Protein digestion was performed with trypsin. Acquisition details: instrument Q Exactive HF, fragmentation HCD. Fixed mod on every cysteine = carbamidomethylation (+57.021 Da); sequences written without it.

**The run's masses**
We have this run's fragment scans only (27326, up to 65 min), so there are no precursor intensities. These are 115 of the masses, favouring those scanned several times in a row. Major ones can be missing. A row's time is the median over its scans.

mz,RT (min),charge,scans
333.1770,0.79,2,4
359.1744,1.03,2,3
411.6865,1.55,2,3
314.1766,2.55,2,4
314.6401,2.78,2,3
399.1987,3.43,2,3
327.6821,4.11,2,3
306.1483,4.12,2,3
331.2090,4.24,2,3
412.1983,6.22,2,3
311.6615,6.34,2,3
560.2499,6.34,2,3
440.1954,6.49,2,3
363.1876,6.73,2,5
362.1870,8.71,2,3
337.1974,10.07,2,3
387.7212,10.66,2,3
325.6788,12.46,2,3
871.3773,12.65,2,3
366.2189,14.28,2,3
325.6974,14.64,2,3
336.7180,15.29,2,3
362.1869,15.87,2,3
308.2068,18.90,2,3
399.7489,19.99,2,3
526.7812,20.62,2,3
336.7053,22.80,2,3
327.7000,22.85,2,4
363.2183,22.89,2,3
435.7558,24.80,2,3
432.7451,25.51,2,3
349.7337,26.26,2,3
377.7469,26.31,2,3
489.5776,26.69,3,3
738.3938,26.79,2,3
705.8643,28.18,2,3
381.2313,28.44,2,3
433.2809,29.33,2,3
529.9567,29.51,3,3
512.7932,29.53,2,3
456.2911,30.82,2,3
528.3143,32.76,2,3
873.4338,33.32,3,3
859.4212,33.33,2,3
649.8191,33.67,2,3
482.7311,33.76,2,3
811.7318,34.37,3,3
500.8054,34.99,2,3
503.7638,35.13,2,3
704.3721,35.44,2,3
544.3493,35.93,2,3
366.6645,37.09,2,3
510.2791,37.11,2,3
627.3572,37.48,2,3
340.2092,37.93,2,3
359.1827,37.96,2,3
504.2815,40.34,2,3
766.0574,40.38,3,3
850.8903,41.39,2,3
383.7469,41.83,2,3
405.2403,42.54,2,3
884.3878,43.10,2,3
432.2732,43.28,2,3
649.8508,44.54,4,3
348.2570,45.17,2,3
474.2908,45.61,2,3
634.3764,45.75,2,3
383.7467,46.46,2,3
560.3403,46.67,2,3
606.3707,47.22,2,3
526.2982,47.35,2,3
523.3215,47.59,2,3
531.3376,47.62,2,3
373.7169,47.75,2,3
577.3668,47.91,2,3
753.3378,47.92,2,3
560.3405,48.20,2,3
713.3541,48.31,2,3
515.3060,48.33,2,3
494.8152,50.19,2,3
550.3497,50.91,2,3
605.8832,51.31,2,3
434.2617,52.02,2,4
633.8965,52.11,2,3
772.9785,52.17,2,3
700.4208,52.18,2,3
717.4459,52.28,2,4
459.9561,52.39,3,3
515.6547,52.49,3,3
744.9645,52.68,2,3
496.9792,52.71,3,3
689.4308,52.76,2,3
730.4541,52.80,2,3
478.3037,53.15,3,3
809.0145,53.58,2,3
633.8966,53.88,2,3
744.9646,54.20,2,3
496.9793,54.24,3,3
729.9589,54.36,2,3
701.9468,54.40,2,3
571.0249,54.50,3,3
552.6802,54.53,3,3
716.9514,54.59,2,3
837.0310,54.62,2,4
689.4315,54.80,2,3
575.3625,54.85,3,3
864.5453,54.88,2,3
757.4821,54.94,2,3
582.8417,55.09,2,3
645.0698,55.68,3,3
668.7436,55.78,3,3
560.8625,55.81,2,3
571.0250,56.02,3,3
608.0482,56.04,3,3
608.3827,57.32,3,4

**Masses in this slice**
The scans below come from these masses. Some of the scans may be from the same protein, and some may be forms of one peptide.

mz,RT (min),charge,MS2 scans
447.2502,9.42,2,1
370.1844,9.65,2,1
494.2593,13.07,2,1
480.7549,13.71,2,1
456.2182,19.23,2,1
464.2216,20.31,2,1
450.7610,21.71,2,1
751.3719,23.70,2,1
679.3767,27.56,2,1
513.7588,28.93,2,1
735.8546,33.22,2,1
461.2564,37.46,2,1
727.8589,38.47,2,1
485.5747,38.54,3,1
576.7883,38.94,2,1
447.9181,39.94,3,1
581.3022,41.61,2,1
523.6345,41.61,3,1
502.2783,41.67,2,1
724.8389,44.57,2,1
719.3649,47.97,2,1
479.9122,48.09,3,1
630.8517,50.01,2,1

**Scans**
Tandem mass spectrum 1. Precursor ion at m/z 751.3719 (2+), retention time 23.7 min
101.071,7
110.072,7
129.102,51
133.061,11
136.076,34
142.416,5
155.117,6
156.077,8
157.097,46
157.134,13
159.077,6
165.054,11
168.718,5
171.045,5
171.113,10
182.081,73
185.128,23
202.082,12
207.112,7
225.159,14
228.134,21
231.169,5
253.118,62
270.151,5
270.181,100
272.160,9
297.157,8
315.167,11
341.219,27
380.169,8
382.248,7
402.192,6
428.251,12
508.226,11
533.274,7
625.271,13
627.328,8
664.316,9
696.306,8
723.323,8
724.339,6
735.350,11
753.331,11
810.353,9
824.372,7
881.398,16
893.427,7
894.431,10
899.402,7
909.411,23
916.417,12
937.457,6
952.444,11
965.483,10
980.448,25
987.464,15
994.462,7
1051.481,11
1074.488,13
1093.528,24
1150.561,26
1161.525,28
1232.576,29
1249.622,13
Explained peaks:
101.07,immonium Q
110.07,immonium H
129.10,a(2)
136.08,immonium Y
157.10,b(2)
157.13,int(IA-CO)
159.08,int(AS)
171.11,int(VA)
182.08,y(1)
185.13,int(IA)
228.13,int(GVA)
253.12,y(2)
270.18,b(3)
272.16,int(IAS)
341.22,b(4)
380.17,int(AGNH)
428.25,b(5)
664.32,y(14)-H2O 2+
894.43,b(10)
899.40,y(9)-NH3
916.42,y(9)
965.48,b(11)
987.46,y(10)
1074.49,y(11)
1093.53,b(12)
1150.56,b(13)
1161.53,y(12)
1232.58,y(13)
1249.62,b(14)
Interpretation: GVIASSAGNHAQGVAY
Match confidence: 99%
Alternative assignments: none

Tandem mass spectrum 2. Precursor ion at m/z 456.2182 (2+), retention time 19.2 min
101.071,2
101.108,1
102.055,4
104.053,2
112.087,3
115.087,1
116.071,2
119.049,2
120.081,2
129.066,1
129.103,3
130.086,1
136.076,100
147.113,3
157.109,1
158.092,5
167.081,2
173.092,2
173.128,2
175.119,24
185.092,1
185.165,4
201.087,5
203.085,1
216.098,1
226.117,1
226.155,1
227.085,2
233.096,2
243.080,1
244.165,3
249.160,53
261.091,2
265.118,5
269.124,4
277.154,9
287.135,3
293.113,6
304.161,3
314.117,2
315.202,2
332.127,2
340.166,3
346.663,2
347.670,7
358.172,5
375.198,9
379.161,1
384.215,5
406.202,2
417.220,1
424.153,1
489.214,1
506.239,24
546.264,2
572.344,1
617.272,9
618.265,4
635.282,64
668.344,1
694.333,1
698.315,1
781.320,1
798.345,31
Explained peaks:
102.06,immonium E
104.05,immonium M
112.09,immonium R-NH3
136.08,immonium Y
157.11,y(1)-H2O
158.09,y(1)-NH3
173.09,int(AE-CO)
175.12,y(1)
201.09,int(AE)
203.09,int(MA)
233.10,int(EM-CO)
243.08,int(EM-H2O)
249.16,a(2)
261.09,int(EM)
265.12,int(YE-CO)
277.15,b(2)
287.14,y(2)-NH3
293.11,int(YE)
304.16,y(2)
314.12,int(EMA-H2O)
332.13,int(EMA)
358.17,y(3)-NH3
375.20,y(3)
406.20,b(3)
424.15,int(YEM)
489.21,y(4)-NH3
506.24,y(4)
617.27,y(5)-H2O
635.28,y(5)
781.32,y(6)-NH3
798.35,y(6)
Interpretation: LYEMAER
Match confidence: 99%
Alternative assignments: none

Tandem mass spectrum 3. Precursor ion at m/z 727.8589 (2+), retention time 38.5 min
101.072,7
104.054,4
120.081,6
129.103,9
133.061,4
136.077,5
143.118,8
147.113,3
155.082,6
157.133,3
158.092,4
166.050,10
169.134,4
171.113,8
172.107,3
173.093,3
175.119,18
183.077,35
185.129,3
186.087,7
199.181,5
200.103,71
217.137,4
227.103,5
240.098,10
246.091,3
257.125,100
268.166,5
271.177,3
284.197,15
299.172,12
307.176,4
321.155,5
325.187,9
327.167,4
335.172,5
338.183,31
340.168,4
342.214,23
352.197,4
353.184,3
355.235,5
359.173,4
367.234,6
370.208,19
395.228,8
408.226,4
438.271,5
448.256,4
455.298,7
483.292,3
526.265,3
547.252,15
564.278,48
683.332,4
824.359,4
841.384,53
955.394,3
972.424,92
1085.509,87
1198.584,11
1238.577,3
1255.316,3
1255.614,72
Explained peaks:
101.07,immonium Q
104.05,immonium M
136.08,immonium Y
143.12,int(GL-CO)
158.09,y(1)-NH3
171.11,int(GL)
172.11,a(2)
175.12,y(1)
183.08,b(2)-NH3
186.09,int(QG)
200.10,b(2)
227.10,int(PE)
240.10,b(3)-NH3
246.09,int(MN)
257.13,b(3)
284.20,int(GLL)
299.17,int(QGL)
321.16,y(2)-NH3
338.18,y(2)
342.21,a(4)
352.20,b(4)-H2O
353.18,b(4)-NH3
359.17,int(LMN)
370.21,b(4)
455.30,a(5)
483.29,b(5)
547.25,y(4)-NH3
564.28,y(4)
683.33,y(11)-H2O 2+
824.36,y(6)-NH3
841.38,y(6)
955.39,y(7)-NH3
972.42,y(7)
1085.51,y(8)
1198.58,y(9)
1238.58,y(10)-NH3
1255.61,y(10)
Interpretation: AQGLLMNYPEYR
Match confidence: 99%
Alternative assignments: none

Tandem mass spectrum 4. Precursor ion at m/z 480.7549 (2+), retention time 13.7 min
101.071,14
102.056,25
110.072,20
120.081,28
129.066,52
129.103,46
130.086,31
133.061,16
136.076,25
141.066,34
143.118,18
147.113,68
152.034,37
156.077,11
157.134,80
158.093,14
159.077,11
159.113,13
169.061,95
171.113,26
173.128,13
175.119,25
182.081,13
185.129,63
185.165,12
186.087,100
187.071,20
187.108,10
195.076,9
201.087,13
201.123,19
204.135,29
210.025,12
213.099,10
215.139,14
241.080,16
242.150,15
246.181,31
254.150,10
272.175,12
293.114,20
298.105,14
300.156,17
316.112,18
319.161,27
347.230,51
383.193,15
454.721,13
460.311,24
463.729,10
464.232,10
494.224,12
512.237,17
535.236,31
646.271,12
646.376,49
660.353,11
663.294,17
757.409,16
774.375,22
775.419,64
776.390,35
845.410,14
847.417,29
Explained peaks:
101.07,immonium Q
102.06,immonium E
129.10,y(1)-H2O
130.09,y(1)-NH3
147.11,y(1)
158.09,a(2)
169.06,b(2)-NH3
186.09,b(2)
246.18,y(2)
298.11,b(3)-NH3
300.16,int(GEI)
316.11,int(EGE)
347.23,y(3)
460.31,y(4)
646.38,y(6)
757.41,y(7)-H2O
775.42,y(7)
Interpretation: GQEGEITVK
Match confidence: 99%
Alternative assignments: none

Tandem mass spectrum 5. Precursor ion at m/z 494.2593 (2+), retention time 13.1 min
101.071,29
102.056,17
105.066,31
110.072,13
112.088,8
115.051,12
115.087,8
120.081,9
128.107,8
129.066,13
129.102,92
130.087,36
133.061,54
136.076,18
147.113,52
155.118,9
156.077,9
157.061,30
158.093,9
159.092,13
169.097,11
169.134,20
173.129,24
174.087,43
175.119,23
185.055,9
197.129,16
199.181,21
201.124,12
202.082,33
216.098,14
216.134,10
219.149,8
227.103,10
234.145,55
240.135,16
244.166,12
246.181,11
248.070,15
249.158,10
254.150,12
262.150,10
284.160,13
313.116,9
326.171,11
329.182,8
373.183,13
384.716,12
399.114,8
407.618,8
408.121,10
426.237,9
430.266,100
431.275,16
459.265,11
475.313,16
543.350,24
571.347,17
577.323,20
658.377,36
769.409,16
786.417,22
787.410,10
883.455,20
Explained peaks:
101.07,immonium Q
129.10,y(1)-H2O
130.09,y(1)-NH3
147.11,y(1)
174.09,a(2)
185.06,b(2)-NH3
202.08,b(2)
216.13,y(2)-H2O
234.15,y(2)
284.16,int(PVS)
313.12,b(3)-NH3
326.17,int(DLP)
384.72,y(7)-H2O 2+
430.27,y(4)
543.35,y(5)
658.38,y(6)
769.41,y(7)-NH3
Interpretation: NSQDLPVSK
Match confidence: 99%
Alternative assignments: none

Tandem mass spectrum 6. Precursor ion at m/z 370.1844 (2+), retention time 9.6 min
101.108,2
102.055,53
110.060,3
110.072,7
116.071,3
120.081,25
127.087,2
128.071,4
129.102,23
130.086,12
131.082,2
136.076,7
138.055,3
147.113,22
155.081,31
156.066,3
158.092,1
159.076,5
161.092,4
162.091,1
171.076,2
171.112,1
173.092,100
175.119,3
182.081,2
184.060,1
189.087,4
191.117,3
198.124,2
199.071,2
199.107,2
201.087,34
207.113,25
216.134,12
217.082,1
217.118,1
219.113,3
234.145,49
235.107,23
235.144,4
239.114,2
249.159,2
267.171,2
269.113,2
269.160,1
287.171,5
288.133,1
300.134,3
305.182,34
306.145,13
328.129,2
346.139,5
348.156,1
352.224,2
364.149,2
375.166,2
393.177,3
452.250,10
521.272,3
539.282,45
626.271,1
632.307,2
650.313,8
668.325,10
Explained peaks:
101.11,immonium K
102.06,immonium E
120.08,immonium F
129.10,y(1)-H2O
130.09,y(1)-NH3
131.08,int(AS-CO)
147.11,y(1)
159.08,int(AS)
173.09,a(2)
189.09,int(ES-CO)
191.12,int(FA-CO)
199.07,int(ES-H2O)
201.09,b(2)
207.11,int(SF-CO)
216.13,y(2)-H2O
217.08,int(ES)
217.12,y(2)-NH3
219.11,int(FA)
234.15,y(2)
235.11,int(SF)
287.17,y(3)-H2O
288.13,int(SFA-H2O)
305.18,y(3)
306.15,int(SFA)
346.14,int(ESF-H2O)
364.15,int(ESF)
393.18,int(SFAS)
452.25,y(4)
521.27,y(5)-H2O
539.28,y(5)
650.31,y(6)-H2O
668.33,y(6)
Interpretation: AESFASK
Match confidence: 99%
Alternative assignments: none

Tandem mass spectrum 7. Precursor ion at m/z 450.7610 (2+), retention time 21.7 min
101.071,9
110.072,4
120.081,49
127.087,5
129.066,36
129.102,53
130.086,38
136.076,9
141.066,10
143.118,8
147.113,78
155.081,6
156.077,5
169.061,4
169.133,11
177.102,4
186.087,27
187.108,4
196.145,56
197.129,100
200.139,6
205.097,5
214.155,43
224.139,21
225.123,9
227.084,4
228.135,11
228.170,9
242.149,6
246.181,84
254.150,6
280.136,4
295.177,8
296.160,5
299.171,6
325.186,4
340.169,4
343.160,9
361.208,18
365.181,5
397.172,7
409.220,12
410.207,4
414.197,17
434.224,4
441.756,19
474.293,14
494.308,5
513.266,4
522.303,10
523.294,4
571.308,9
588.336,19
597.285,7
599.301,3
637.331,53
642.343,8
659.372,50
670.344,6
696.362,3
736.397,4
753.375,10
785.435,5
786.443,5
Explained peaks:
101.07,a(1)
129.10,y(1)-H2O
130.09,y(1)-NH3
147.11,y(1)
186.09,int(AN)
200.14,int(NL-CO)
214.16,a(2)
224.14,b(2)-H2O
225.12,b(2)-NH3
228.14,int(NL)
228.17,y(2)-H2O
242.15,b(2)
246.18,y(2)
295.18,b(3)-H2O
296.16,b(3)-NH3
299.17,int(IAN)
343.16,int(NLD)
361.21,y(3)
409.22,b(4)-H2O
410.21,b(4)-NH3
414.20,int(ANLD)
441.76,precursor-H2O 2+
474.29,y(4)
522.30,b(5)-H2O
571.31,y(5)-NH3
588.34,y(5)
637.33,b(6)-H2O
642.34,y(6)-NH3
659.37,y(6)
736.40,b(7)-H2O
Interpretation: QIANLDVK
Match confidence: 99%
Alternative assignments: none

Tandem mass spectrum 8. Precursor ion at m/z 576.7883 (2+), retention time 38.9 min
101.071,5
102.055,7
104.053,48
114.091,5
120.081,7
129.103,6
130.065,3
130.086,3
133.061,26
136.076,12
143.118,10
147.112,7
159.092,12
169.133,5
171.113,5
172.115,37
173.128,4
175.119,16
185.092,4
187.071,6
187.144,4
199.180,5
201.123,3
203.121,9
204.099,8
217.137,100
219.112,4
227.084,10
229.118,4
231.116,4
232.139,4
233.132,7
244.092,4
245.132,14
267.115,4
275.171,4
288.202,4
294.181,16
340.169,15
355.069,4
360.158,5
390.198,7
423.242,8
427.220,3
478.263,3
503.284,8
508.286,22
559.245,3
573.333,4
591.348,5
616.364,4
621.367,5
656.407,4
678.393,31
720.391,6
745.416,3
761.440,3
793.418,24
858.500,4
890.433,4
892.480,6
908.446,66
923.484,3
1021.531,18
Explained peaks:
104.05,immonium M
136.08,immonium Y
143.12,int(GI-CO)
171.11,int(GI)
175.12,y(1)
201.12,int(LD-CO)
217.14,a(2)
229.12,int(LD)
245.13,b(2)
288.20,y(2)
360.16,b(3)
508.29,y(4)
621.37,y(5)
678.39,y(6)
793.42,y(7)
890.43,y(8)-H2O
908.45,y(8)
1021.53,y(9)
Interpretation: MLDDGIGYLR
Match confidence: 99%
Alternative assignments: none

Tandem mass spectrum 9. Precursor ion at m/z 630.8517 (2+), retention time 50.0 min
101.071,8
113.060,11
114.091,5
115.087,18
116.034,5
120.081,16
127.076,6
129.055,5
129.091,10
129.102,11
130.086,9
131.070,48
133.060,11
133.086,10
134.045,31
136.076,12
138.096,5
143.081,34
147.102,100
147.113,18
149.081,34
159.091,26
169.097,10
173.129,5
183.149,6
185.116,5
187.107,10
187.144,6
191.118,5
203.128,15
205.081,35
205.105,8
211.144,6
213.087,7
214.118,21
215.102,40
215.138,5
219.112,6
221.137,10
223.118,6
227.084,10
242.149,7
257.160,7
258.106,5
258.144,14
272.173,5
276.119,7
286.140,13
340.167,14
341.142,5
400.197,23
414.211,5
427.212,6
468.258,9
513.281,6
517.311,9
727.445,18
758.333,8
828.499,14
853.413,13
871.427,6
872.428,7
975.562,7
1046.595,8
Explained peaks:
120.08,immonium F
129.10,y(1)-H2O
130.09,y(1)-NH3
147.11,y(1)
159.09,immonium W
187.11,a(2)
215.10,b(2)
258.14,a(3)
286.14,b(3)
468.26,int(PIWA)
517.31,y(4)
727.45,y(6)
828.50,y(7)
975.56,y(8)
1046.60,y(9)
Interpretation: VDAFTPIWALK
Match confidence: 99%
Alternative assignments: none

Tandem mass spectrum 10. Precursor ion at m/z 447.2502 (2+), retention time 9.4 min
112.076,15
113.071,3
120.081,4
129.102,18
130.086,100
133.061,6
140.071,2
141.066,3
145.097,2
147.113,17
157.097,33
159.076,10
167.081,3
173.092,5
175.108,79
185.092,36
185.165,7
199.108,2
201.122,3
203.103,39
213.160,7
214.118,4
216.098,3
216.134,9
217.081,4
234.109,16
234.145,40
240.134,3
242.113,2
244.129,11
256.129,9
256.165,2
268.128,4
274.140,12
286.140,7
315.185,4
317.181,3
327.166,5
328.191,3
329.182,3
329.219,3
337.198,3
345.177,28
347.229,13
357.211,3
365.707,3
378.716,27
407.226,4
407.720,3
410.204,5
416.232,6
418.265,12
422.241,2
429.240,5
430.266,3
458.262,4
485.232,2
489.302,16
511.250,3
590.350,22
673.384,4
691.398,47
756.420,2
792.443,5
Explained peaks:
129.10,y(1)-H2O
130.09,y(1)-NH3
145.10,int(TA-CO)
147.11,y(1)
173.09,int(TA)
175.11,a(2)
185.09,b(2)-H2O
201.12,y(4)-NH3 2+
203.10,b(2)
216.13,y(2)-H2O
234.15,y(2)
244.13,int(TAA)
256.13,int(TTA-H2O)
256.17,int(AAI)
274.14,int(TTA)
286.14,b(3)-H2O
329.22,y(3)-H2O
337.20,y(7)-H2O 2+
345.18,int(TTAA)
347.23,y(3)
357.21,int(TAAI)
418.27,y(4)
489.30,y(5)
590.35,y(6)
673.38,y(7)-H2O
691.40,y(7)
792.44,y(8)
Interpretation: TTTTAAISK
Match confidence: 99%
Alternative assignments: none

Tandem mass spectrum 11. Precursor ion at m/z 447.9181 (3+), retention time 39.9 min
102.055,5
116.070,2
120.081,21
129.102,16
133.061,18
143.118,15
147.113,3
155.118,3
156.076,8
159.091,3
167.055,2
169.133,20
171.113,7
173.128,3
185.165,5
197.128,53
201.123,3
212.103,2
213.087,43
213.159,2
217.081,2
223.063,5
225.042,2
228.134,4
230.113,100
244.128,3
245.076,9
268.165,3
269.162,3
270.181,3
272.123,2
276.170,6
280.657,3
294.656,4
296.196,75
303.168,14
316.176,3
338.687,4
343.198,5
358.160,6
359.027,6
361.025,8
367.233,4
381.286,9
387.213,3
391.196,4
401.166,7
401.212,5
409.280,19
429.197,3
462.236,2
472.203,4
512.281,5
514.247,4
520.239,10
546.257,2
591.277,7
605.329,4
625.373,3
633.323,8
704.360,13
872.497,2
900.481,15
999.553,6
Explained peaks:
102.06,immonium E
120.08,immonium F
133.06,y(1)
212.10,y(2)-H2O
213.09,y(2)-NH3
230.11,y(2)
268.17,int(APV)
276.17,b(2)
296.20,int(PVV)
343.20,y(3)
358.16,int(DEI)
367.23,int(APVV)
391.20,b(3)
401.21,b(7) 2+
409.28,int(PVVI)
429.20,int(DEIA)
520.24,b(4)
605.33,a(5)
633.32,b(5)
704.36,b(6)
900.48,b(8)
999.55,b(9)
Interpretation: FKDEIAPVVIPN
Match confidence: 99%
Alternative assignments: none

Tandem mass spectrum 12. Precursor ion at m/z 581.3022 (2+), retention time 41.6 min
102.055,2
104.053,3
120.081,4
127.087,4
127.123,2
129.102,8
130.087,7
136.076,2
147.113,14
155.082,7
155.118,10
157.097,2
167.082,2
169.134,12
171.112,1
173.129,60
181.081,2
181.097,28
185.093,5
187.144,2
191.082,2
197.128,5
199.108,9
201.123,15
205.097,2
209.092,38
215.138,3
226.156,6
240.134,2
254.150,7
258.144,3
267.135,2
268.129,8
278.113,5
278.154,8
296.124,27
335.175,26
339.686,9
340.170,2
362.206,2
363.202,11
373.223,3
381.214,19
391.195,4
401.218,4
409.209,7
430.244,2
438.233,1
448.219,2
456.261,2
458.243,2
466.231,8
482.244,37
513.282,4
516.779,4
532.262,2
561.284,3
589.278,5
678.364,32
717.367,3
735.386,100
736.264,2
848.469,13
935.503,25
Explained peaks:
102.06,a(1)
104.05,immonium M
120.08,immonium F
127.09,int(GP-CO)
129.10,y(1)-H2O
130.09,y(1)-NH3
147.11,y(1)
155.08,int(GP)
157.10,int(PS-CO)
167.08,int(PS-H2O)
169.13,int(PV-CO)
171.11,int(LG)
173.13,int(SL-CO)
185.09,int(PS)
197.13,int(PV)
199.11,a(2)
201.12,int(SL)
205.10,int(FG)
209.09,b(2)-H2O
240.13,int(SLG-H2O)
254.15,int(GPV)
258.14,int(SLG)
278.15,y(2)
296.12,b(3)-H2O
335.18,y(3)
339.69,y(6) 2+
401.22,int(GPVF)
409.21,b(4)-H2O
466.23,b(5)-H2O
482.24,y(4)
516.78,y(10) 2+
532.26,int(PVFGM)
678.36,y(6)
735.39,y(7)
848.47,y(8)
935.50,y(9)
Interpretation: EPSLGPVFGMK
Match confidence: 99%
Alternative assignments: none

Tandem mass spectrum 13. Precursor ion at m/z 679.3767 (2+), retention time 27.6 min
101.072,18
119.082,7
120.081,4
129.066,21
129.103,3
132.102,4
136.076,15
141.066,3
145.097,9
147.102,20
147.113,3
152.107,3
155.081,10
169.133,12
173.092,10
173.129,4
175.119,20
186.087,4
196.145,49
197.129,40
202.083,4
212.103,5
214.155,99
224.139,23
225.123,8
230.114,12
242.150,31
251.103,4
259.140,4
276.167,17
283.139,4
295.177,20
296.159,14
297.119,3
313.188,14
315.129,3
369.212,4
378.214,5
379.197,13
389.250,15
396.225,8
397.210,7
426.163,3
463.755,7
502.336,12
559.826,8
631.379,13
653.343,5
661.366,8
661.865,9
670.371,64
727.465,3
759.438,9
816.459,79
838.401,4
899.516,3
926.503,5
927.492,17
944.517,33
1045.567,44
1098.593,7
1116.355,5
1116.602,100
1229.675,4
Explained peaks:
101.07,a(1)
145.10,int(AT-CO)
155.08,int(AT-H2O)
173.09,int(AT)
175.12,y(1)
186.09,int(QG)
212.10,int(TQ-H2O)
214.16,a(2)
224.14,b(2)-H2O
225.12,b(2)-NH3
230.11,int(TQ)
242.15,b(2)
259.14,y(2)-NH3
276.17,y(2)
295.18,b(3)-H2O
296.16,b(3)-NH3
297.12,int(GQE-H2O)
313.19,b(3)
315.13,int(GQE)
389.25,y(3)
396.23,b(4)-H2O
397.21,b(4)-NH3
463.76,y(8)-H2O 2+
502.34,y(4)
631.38,y(5)
670.37,precursor-H2O 2+
759.44,y(6)
816.46,y(7)
838.40,b(8)-H2O
926.50,y(8)-H2O
927.49,y(8)-NH3
944.52,y(8)
1045.57,y(9)
1098.59,y(10)-H2O
1116.60,y(10)
Interpretation: QIATQGQELLTR
Match confidence: 99%
Alternative assignments: none

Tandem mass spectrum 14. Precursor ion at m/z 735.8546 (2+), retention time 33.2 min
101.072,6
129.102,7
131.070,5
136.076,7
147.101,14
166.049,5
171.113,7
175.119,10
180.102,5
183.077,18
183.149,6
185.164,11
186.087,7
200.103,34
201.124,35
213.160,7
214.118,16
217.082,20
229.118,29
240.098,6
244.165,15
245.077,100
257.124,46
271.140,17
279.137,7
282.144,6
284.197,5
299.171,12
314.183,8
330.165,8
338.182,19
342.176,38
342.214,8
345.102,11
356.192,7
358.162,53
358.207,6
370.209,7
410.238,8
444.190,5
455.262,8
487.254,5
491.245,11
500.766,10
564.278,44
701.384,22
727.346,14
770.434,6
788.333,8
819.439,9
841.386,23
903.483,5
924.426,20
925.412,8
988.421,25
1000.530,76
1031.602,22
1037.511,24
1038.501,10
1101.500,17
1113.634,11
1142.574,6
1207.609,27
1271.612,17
Relative to scan 3, this peptide measures about 15.99 Da heavier. Recurring here: that scan's b(2), b(3), b(4), y(1), y(2), y(4) and y(6). Moved by the same mass: that scan's y(7) to 988.42, y(8) to 1101.50, y(10) to 1271.61.
Explained peaks:
101.07,immonium Q
136.08,immonium Y
175.12,y(1)
183.08,b(2)-NH3
200.10,b(2)
240.10,b(3)-NH3
257.12,b(3)
284.20,int(GLL)
299.17,int(QGL)
338.18,y(2)
342.21,a(4)
370.21,b(4)
564.28,y(4)
727.35,y(5)
841.39,y(6)
924.43,y(7)-CH4SO
988.42,y(7)
1037.51,y(8)-CH4SO
1101.50,y(8)
1207.61,y(10)-CH4SO
1271.61,y(10)
Interpretation: AQGLLM[Oxidation]NYPEYR
Match confidence: 99%
Alternative assignments: none

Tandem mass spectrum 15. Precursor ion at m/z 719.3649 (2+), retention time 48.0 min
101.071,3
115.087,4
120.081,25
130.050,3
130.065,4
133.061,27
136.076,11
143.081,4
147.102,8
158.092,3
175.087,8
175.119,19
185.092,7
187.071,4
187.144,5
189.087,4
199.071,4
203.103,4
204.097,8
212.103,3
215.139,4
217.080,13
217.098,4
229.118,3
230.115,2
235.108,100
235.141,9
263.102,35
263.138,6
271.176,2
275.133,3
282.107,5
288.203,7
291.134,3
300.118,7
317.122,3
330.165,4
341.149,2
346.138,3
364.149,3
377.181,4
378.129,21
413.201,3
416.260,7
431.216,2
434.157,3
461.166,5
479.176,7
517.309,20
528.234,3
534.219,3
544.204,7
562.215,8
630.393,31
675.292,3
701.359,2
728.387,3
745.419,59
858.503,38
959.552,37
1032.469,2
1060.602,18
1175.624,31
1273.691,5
Explained peaks:
101.07,immonium Q
120.08,immonium F
158.09,y(1)-NH3
175.12,y(1)
185.09,int(TT-H2O)
187.14,int(TL-CO)
189.09,int(DT-CO)
199.07,int(DT-H2O)
203.10,int(TT)
212.10,int(TQ-H2O)
215.14,int(TL)
217.08,int(DT)
229.12,int(LD)
230.12,int(TQ)
235.11,a(2)
263.10,b(2)
271.18,y(2)-NH3
288.20,y(2)
330.17,int(TLD)
346.14,int(FDT-H2O)
364.15,int(FDT)
378.13,b(3)
416.26,y(3)
431.22,int(DTTL)
461.17,b(4)-H2O
479.18,b(4)
517.31,y(4)
562.22,b(5)-H2O
630.39,y(5)
675.29,b(6)-H2O
728.39,y(6)-NH3
745.42,y(6)
858.50,y(7)
959.55,y(8)
1060.60,y(9)
1175.62,y(10)
Interpretation: DFDTTLDLTQIR
Match confidence: 99%
Alternative assignments: none

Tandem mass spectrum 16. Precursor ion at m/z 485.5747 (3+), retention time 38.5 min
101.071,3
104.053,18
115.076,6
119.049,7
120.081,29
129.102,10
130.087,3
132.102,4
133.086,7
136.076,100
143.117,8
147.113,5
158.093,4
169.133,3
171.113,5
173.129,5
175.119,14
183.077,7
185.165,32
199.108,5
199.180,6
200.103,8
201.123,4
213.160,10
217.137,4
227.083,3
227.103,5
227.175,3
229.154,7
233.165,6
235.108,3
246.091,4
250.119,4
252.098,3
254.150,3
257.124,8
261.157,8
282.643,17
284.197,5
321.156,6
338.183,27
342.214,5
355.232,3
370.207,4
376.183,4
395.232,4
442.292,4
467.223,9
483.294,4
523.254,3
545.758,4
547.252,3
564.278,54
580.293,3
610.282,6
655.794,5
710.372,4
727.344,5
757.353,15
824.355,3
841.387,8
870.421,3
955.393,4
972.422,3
Same neutral mass as scan 3, at another charge and at about the same time. Shared peaks include that scan's b(3), b(4), b(5), y(1), y(2), y(4), y(6) and y(7).
Explained peaks:
101.07,immonium Q
104.05,immonium M
136.08,immonium Y
143.12,int(GL-CO)
158.09,y(1)-NH3
171.11,int(GL)
175.12,y(1)
183.08,b(2)-NH3
199.11,int(PE-CO)
199.18,int(LL-CO)
200.10,b(2)
227.10,int(PE)
227.18,int(LL)
246.09,int(MN)
257.12,b(3)
282.64,y(4) 2+
284.20,int(GLL)
321.16,y(2)-NH3
338.18,y(2)
342.21,a(4)
370.21,b(4)
467.22,y(3)
483.29,b(5)
547.25,y(4)-NH3
564.28,y(4)
710.37,b(7)-H2O
727.34,y(5)
824.36,y(6)-NH3
841.39,y(6)
955.39,y(7)-NH3
972.42,y(7)
Interpretation: AQGLLMNYPEYR
Match confidence: 99%
Alternative assignments: none

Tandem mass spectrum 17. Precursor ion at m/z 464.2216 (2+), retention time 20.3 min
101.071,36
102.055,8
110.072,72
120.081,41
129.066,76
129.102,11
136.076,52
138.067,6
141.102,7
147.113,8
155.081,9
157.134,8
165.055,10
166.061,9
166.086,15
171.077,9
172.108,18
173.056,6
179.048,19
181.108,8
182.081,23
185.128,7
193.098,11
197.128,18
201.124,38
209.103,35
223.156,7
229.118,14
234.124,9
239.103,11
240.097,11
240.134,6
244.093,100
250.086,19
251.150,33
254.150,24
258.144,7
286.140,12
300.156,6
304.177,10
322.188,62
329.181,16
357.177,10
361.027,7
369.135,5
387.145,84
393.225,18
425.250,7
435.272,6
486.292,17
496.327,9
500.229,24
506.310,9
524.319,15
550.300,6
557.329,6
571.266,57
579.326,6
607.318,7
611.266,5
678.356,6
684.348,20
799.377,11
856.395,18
Explained peaks:
101.07,a(2)
110.07,immonium H
129.07,b(2)
157.13,int(LA-CO)
173.06,int(GD)
179.05,y(1)
181.11,int(HA-CO)
185.13,int(LA)
201.12,int(DL-CO)
209.10,int(HA)
223.16,int(LH-CO)
229.12,int(DL)
244.09,b(3)
250.09,y(2)
251.15,int(LH)
286.14,y(5) 2+
300.16,int(DLA)
322.19,int(ALH)
329.18,a(4)
357.18,b(4)
369.14,y(3)-H2O
387.15,y(3)
393.23,int(ALHA)
435.27,int(LALH)
500.23,y(4)
571.27,y(5)
678.36,b(7)
684.35,y(6)
799.38,y(7)
856.40,y(8)
Interpretation: AGDLALHAC
Match confidence: 99%
Alternative assignments: none

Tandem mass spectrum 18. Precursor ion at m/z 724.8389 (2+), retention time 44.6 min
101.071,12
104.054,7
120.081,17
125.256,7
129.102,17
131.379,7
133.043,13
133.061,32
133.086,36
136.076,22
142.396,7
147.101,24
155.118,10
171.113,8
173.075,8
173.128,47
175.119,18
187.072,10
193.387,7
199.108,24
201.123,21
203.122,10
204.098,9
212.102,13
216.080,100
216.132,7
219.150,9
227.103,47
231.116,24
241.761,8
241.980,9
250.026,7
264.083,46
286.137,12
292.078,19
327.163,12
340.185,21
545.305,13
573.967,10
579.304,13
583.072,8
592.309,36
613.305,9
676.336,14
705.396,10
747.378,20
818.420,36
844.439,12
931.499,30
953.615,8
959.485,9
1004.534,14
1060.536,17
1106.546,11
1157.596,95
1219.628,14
Explained peaks:
104.05,immonium M
133.04,a(1)
175.12,y(1)
264.08,a(2)
292.08,b(2)
340.19,int(PEI)
545.31,y(5)
579.30,y(11) 2+
676.34,y(6)
747.38,y(7)
818.42,y(8)
931.50,y(9)
1060.54,y(10)
1157.60,y(11)
Interpretation: CMPEIAAMGALER
Match confidence: 99%
Alternative assignments: none

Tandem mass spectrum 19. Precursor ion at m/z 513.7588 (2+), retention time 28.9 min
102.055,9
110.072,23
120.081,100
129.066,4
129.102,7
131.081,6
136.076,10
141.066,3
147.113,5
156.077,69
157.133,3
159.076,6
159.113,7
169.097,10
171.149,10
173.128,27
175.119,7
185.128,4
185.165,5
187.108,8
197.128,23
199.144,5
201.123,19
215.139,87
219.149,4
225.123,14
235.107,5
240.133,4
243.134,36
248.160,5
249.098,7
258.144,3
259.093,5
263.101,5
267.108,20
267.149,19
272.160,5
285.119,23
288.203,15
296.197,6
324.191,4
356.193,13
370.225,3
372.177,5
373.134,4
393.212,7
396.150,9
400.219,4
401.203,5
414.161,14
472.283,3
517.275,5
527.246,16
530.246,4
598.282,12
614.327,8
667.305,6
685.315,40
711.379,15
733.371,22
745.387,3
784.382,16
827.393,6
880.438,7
Explained peaks:
102.06,a(1)
110.07,immonium H
131.08,int(SA-CO)
141.07,int(SA-H2O)
156.08,y(1)
157.13,int(AL-CO)
159.08,int(SA)
159.11,int(VS-CO)
169.10,int(VS-H2O)
185.13,int(AL)
187.11,int(VS)
215.14,a(2)
225.12,b(2)-H2O
240.13,int(VSA-H2O)
243.13,b(2)
258.14,int(VSA)
259.09,int(EE)
267.11,y(2)-H2O
272.16,int(SAL)
285.12,y(2)
324.19,b(3)-H2O
372.18,int(LEE)
396.15,y(3)-H2O
401.20,int(SALE)
414.16,y(3)
527.25,y(4)
598.28,y(5)
667.31,y(6)-H2O
685.32,y(6)
784.38,y(7)
Interpretation: ELVSALEEH
Match confidence: 99%
Alternative assignments: none

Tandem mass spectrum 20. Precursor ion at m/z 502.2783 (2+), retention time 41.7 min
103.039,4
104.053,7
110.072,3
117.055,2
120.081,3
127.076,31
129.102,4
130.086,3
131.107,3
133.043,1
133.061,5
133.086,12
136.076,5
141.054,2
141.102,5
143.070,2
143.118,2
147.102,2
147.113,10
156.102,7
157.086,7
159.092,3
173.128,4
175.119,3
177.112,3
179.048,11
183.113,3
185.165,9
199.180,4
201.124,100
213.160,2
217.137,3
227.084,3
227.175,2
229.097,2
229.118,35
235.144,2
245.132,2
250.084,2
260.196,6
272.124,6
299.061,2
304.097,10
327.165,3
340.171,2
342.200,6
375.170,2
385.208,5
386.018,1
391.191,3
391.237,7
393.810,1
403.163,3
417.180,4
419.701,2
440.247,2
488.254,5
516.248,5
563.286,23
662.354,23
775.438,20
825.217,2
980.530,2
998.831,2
Explained peaks:
104.05,immonium M
129.10,y(1)-H2O
130.09,y(1)-NH3
147.11,y(1)
185.17,int(LV-CO)
199.18,int(IL-CO)
201.12,a(2)
213.16,int(LV)
217.14,int(MI-CO)
227.18,int(IL)
229.12,b(2)
245.13,int(MI)
260.20,y(2)
272.12,int(VGD)
304.10,int(GDM)
342.20,b(3)
385.21,int(LVGD)
391.24,y(3)
403.16,int(VGDM)
417.18,int(GDMI)
488.25,y(4)-H2O
563.29,y(5)
662.35,y(6)
775.44,y(7)
Interpretation: DILVGDMIK
Match confidence: 85%
Alternative assignments: none

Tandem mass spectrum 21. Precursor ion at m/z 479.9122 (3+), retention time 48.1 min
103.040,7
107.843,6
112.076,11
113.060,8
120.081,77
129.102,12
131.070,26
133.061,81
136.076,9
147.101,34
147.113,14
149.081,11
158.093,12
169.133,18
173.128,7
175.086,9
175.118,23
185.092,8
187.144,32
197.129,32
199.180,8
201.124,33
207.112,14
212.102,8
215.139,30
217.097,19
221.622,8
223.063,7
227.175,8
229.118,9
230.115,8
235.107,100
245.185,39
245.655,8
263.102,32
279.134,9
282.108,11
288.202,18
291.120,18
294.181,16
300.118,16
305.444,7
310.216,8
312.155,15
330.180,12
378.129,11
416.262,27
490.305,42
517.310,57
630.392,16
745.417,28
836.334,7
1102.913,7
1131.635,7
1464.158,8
The same neutral mass as scan 15, in a different charge state and at about the same time. Shared peaks include scan 15's b(2), b(3), y(1), y(2), y(3), y(4), y(5) and y(6).
Explained peaks:
120.08,immonium F
158.09,y(1)-NH3
175.12,y(1)
235.11,a(2)
263.10,b(2)
288.20,y(2)
378.13,b(3)
416.26,y(3)
517.31,y(4)
630.39,y(5)
745.42,y(6)
Interpretation: DFDTTLDLTQIR
Match confidence: 99%
Alternative assignments: none

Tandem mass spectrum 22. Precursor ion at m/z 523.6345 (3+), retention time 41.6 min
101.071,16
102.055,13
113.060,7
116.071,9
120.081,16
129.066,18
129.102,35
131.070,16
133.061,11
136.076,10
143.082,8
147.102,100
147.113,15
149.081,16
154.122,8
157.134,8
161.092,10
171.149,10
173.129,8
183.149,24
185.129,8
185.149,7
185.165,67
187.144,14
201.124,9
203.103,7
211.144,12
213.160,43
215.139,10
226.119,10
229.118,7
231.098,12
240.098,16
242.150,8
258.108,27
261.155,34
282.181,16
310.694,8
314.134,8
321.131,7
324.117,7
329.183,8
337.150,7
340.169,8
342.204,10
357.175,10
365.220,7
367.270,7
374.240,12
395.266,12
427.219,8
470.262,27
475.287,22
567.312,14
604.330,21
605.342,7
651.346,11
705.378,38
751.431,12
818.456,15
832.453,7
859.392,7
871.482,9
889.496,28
Explained peaks:
101.07,immonium Q
102.06,immonium E
129.10,y(1)-H2O
147.11,y(1)
185.17,a(2)
213.16,b(2)
261.16,y(2)
282.18,int(PLA)
329.18,int(TLN)
342.20,b(3)
357.18,int(VEQ)
374.24,y(3)
395.27,int(PLAL)
470.26,b(4)
475.29,y(4)
567.31,b(5)
604.33,y(5)
605.34,y(11)-H2O 2+
705.38,y(6)
751.43,b(7)
818.46,y(7)
871.48,y(8)-H2O
889.50,y(8)
Interpretation: IVEQPLALTETLNK
Match confidence: 99%
Alternative assignments: none

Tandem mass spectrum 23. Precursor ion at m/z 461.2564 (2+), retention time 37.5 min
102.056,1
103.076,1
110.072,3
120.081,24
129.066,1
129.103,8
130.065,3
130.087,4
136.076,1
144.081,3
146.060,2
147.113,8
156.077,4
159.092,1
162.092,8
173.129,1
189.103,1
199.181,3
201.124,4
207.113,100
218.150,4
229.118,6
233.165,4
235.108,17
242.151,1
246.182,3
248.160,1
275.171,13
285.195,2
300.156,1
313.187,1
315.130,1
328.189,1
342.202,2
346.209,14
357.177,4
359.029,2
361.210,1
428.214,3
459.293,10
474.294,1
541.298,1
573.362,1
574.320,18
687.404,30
Explained peaks:
120.08,immonium F
129.07,int(AG)
129.10,y(1)-H2O
130.09,y(1)-NH3
147.11,y(1)
201.12,y(2)-NH3
207.11,a(2)
218.15,y(2)
229.12,int(LD)
235.11,b(2)
242.15,int(IAG)
275.17,y(3)
300.16,int(DIA)
313.19,int(IAGA)
342.20,int(LDI)
346.21,y(4)
357.18,int(DIAG)
459.29,y(5)
574.32,y(6)
687.40,y(7)
Interpretation: SFLDIAGAK
Match confidence: 99%
Alternative assignments: none

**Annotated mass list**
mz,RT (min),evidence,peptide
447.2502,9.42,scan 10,TTTTAAISK
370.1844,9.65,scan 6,AESFASK
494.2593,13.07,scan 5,NSQDLPVSK
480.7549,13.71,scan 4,GQEGEITVK
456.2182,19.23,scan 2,LYEMAER
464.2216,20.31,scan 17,AGDLALHAC
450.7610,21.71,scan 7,QIANLDVK
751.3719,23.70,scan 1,GVIASSAGNHAQGVAY
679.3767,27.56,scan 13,QIATQGQELLTR
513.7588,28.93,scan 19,ELVSALEEH
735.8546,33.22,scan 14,AQGLLM[Oxidation]NYPEYR
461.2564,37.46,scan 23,SFLDIAGAK
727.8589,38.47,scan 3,AQGLLMNYPEYR
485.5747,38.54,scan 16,AQGLLMNYPEYR
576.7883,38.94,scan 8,MLDDGIGYLR
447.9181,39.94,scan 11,FKDEIAPVVIPN
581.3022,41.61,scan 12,EPSLGPVFGMK
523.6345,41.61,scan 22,IVEQPLALTETLNK
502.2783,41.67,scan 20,DILVGDMIK
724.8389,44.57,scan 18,CMPEIAAMGALER
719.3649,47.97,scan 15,DFDTTLDLTQIR
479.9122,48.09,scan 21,DFDTTLDLTQIR
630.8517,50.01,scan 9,VDAFTPIWALK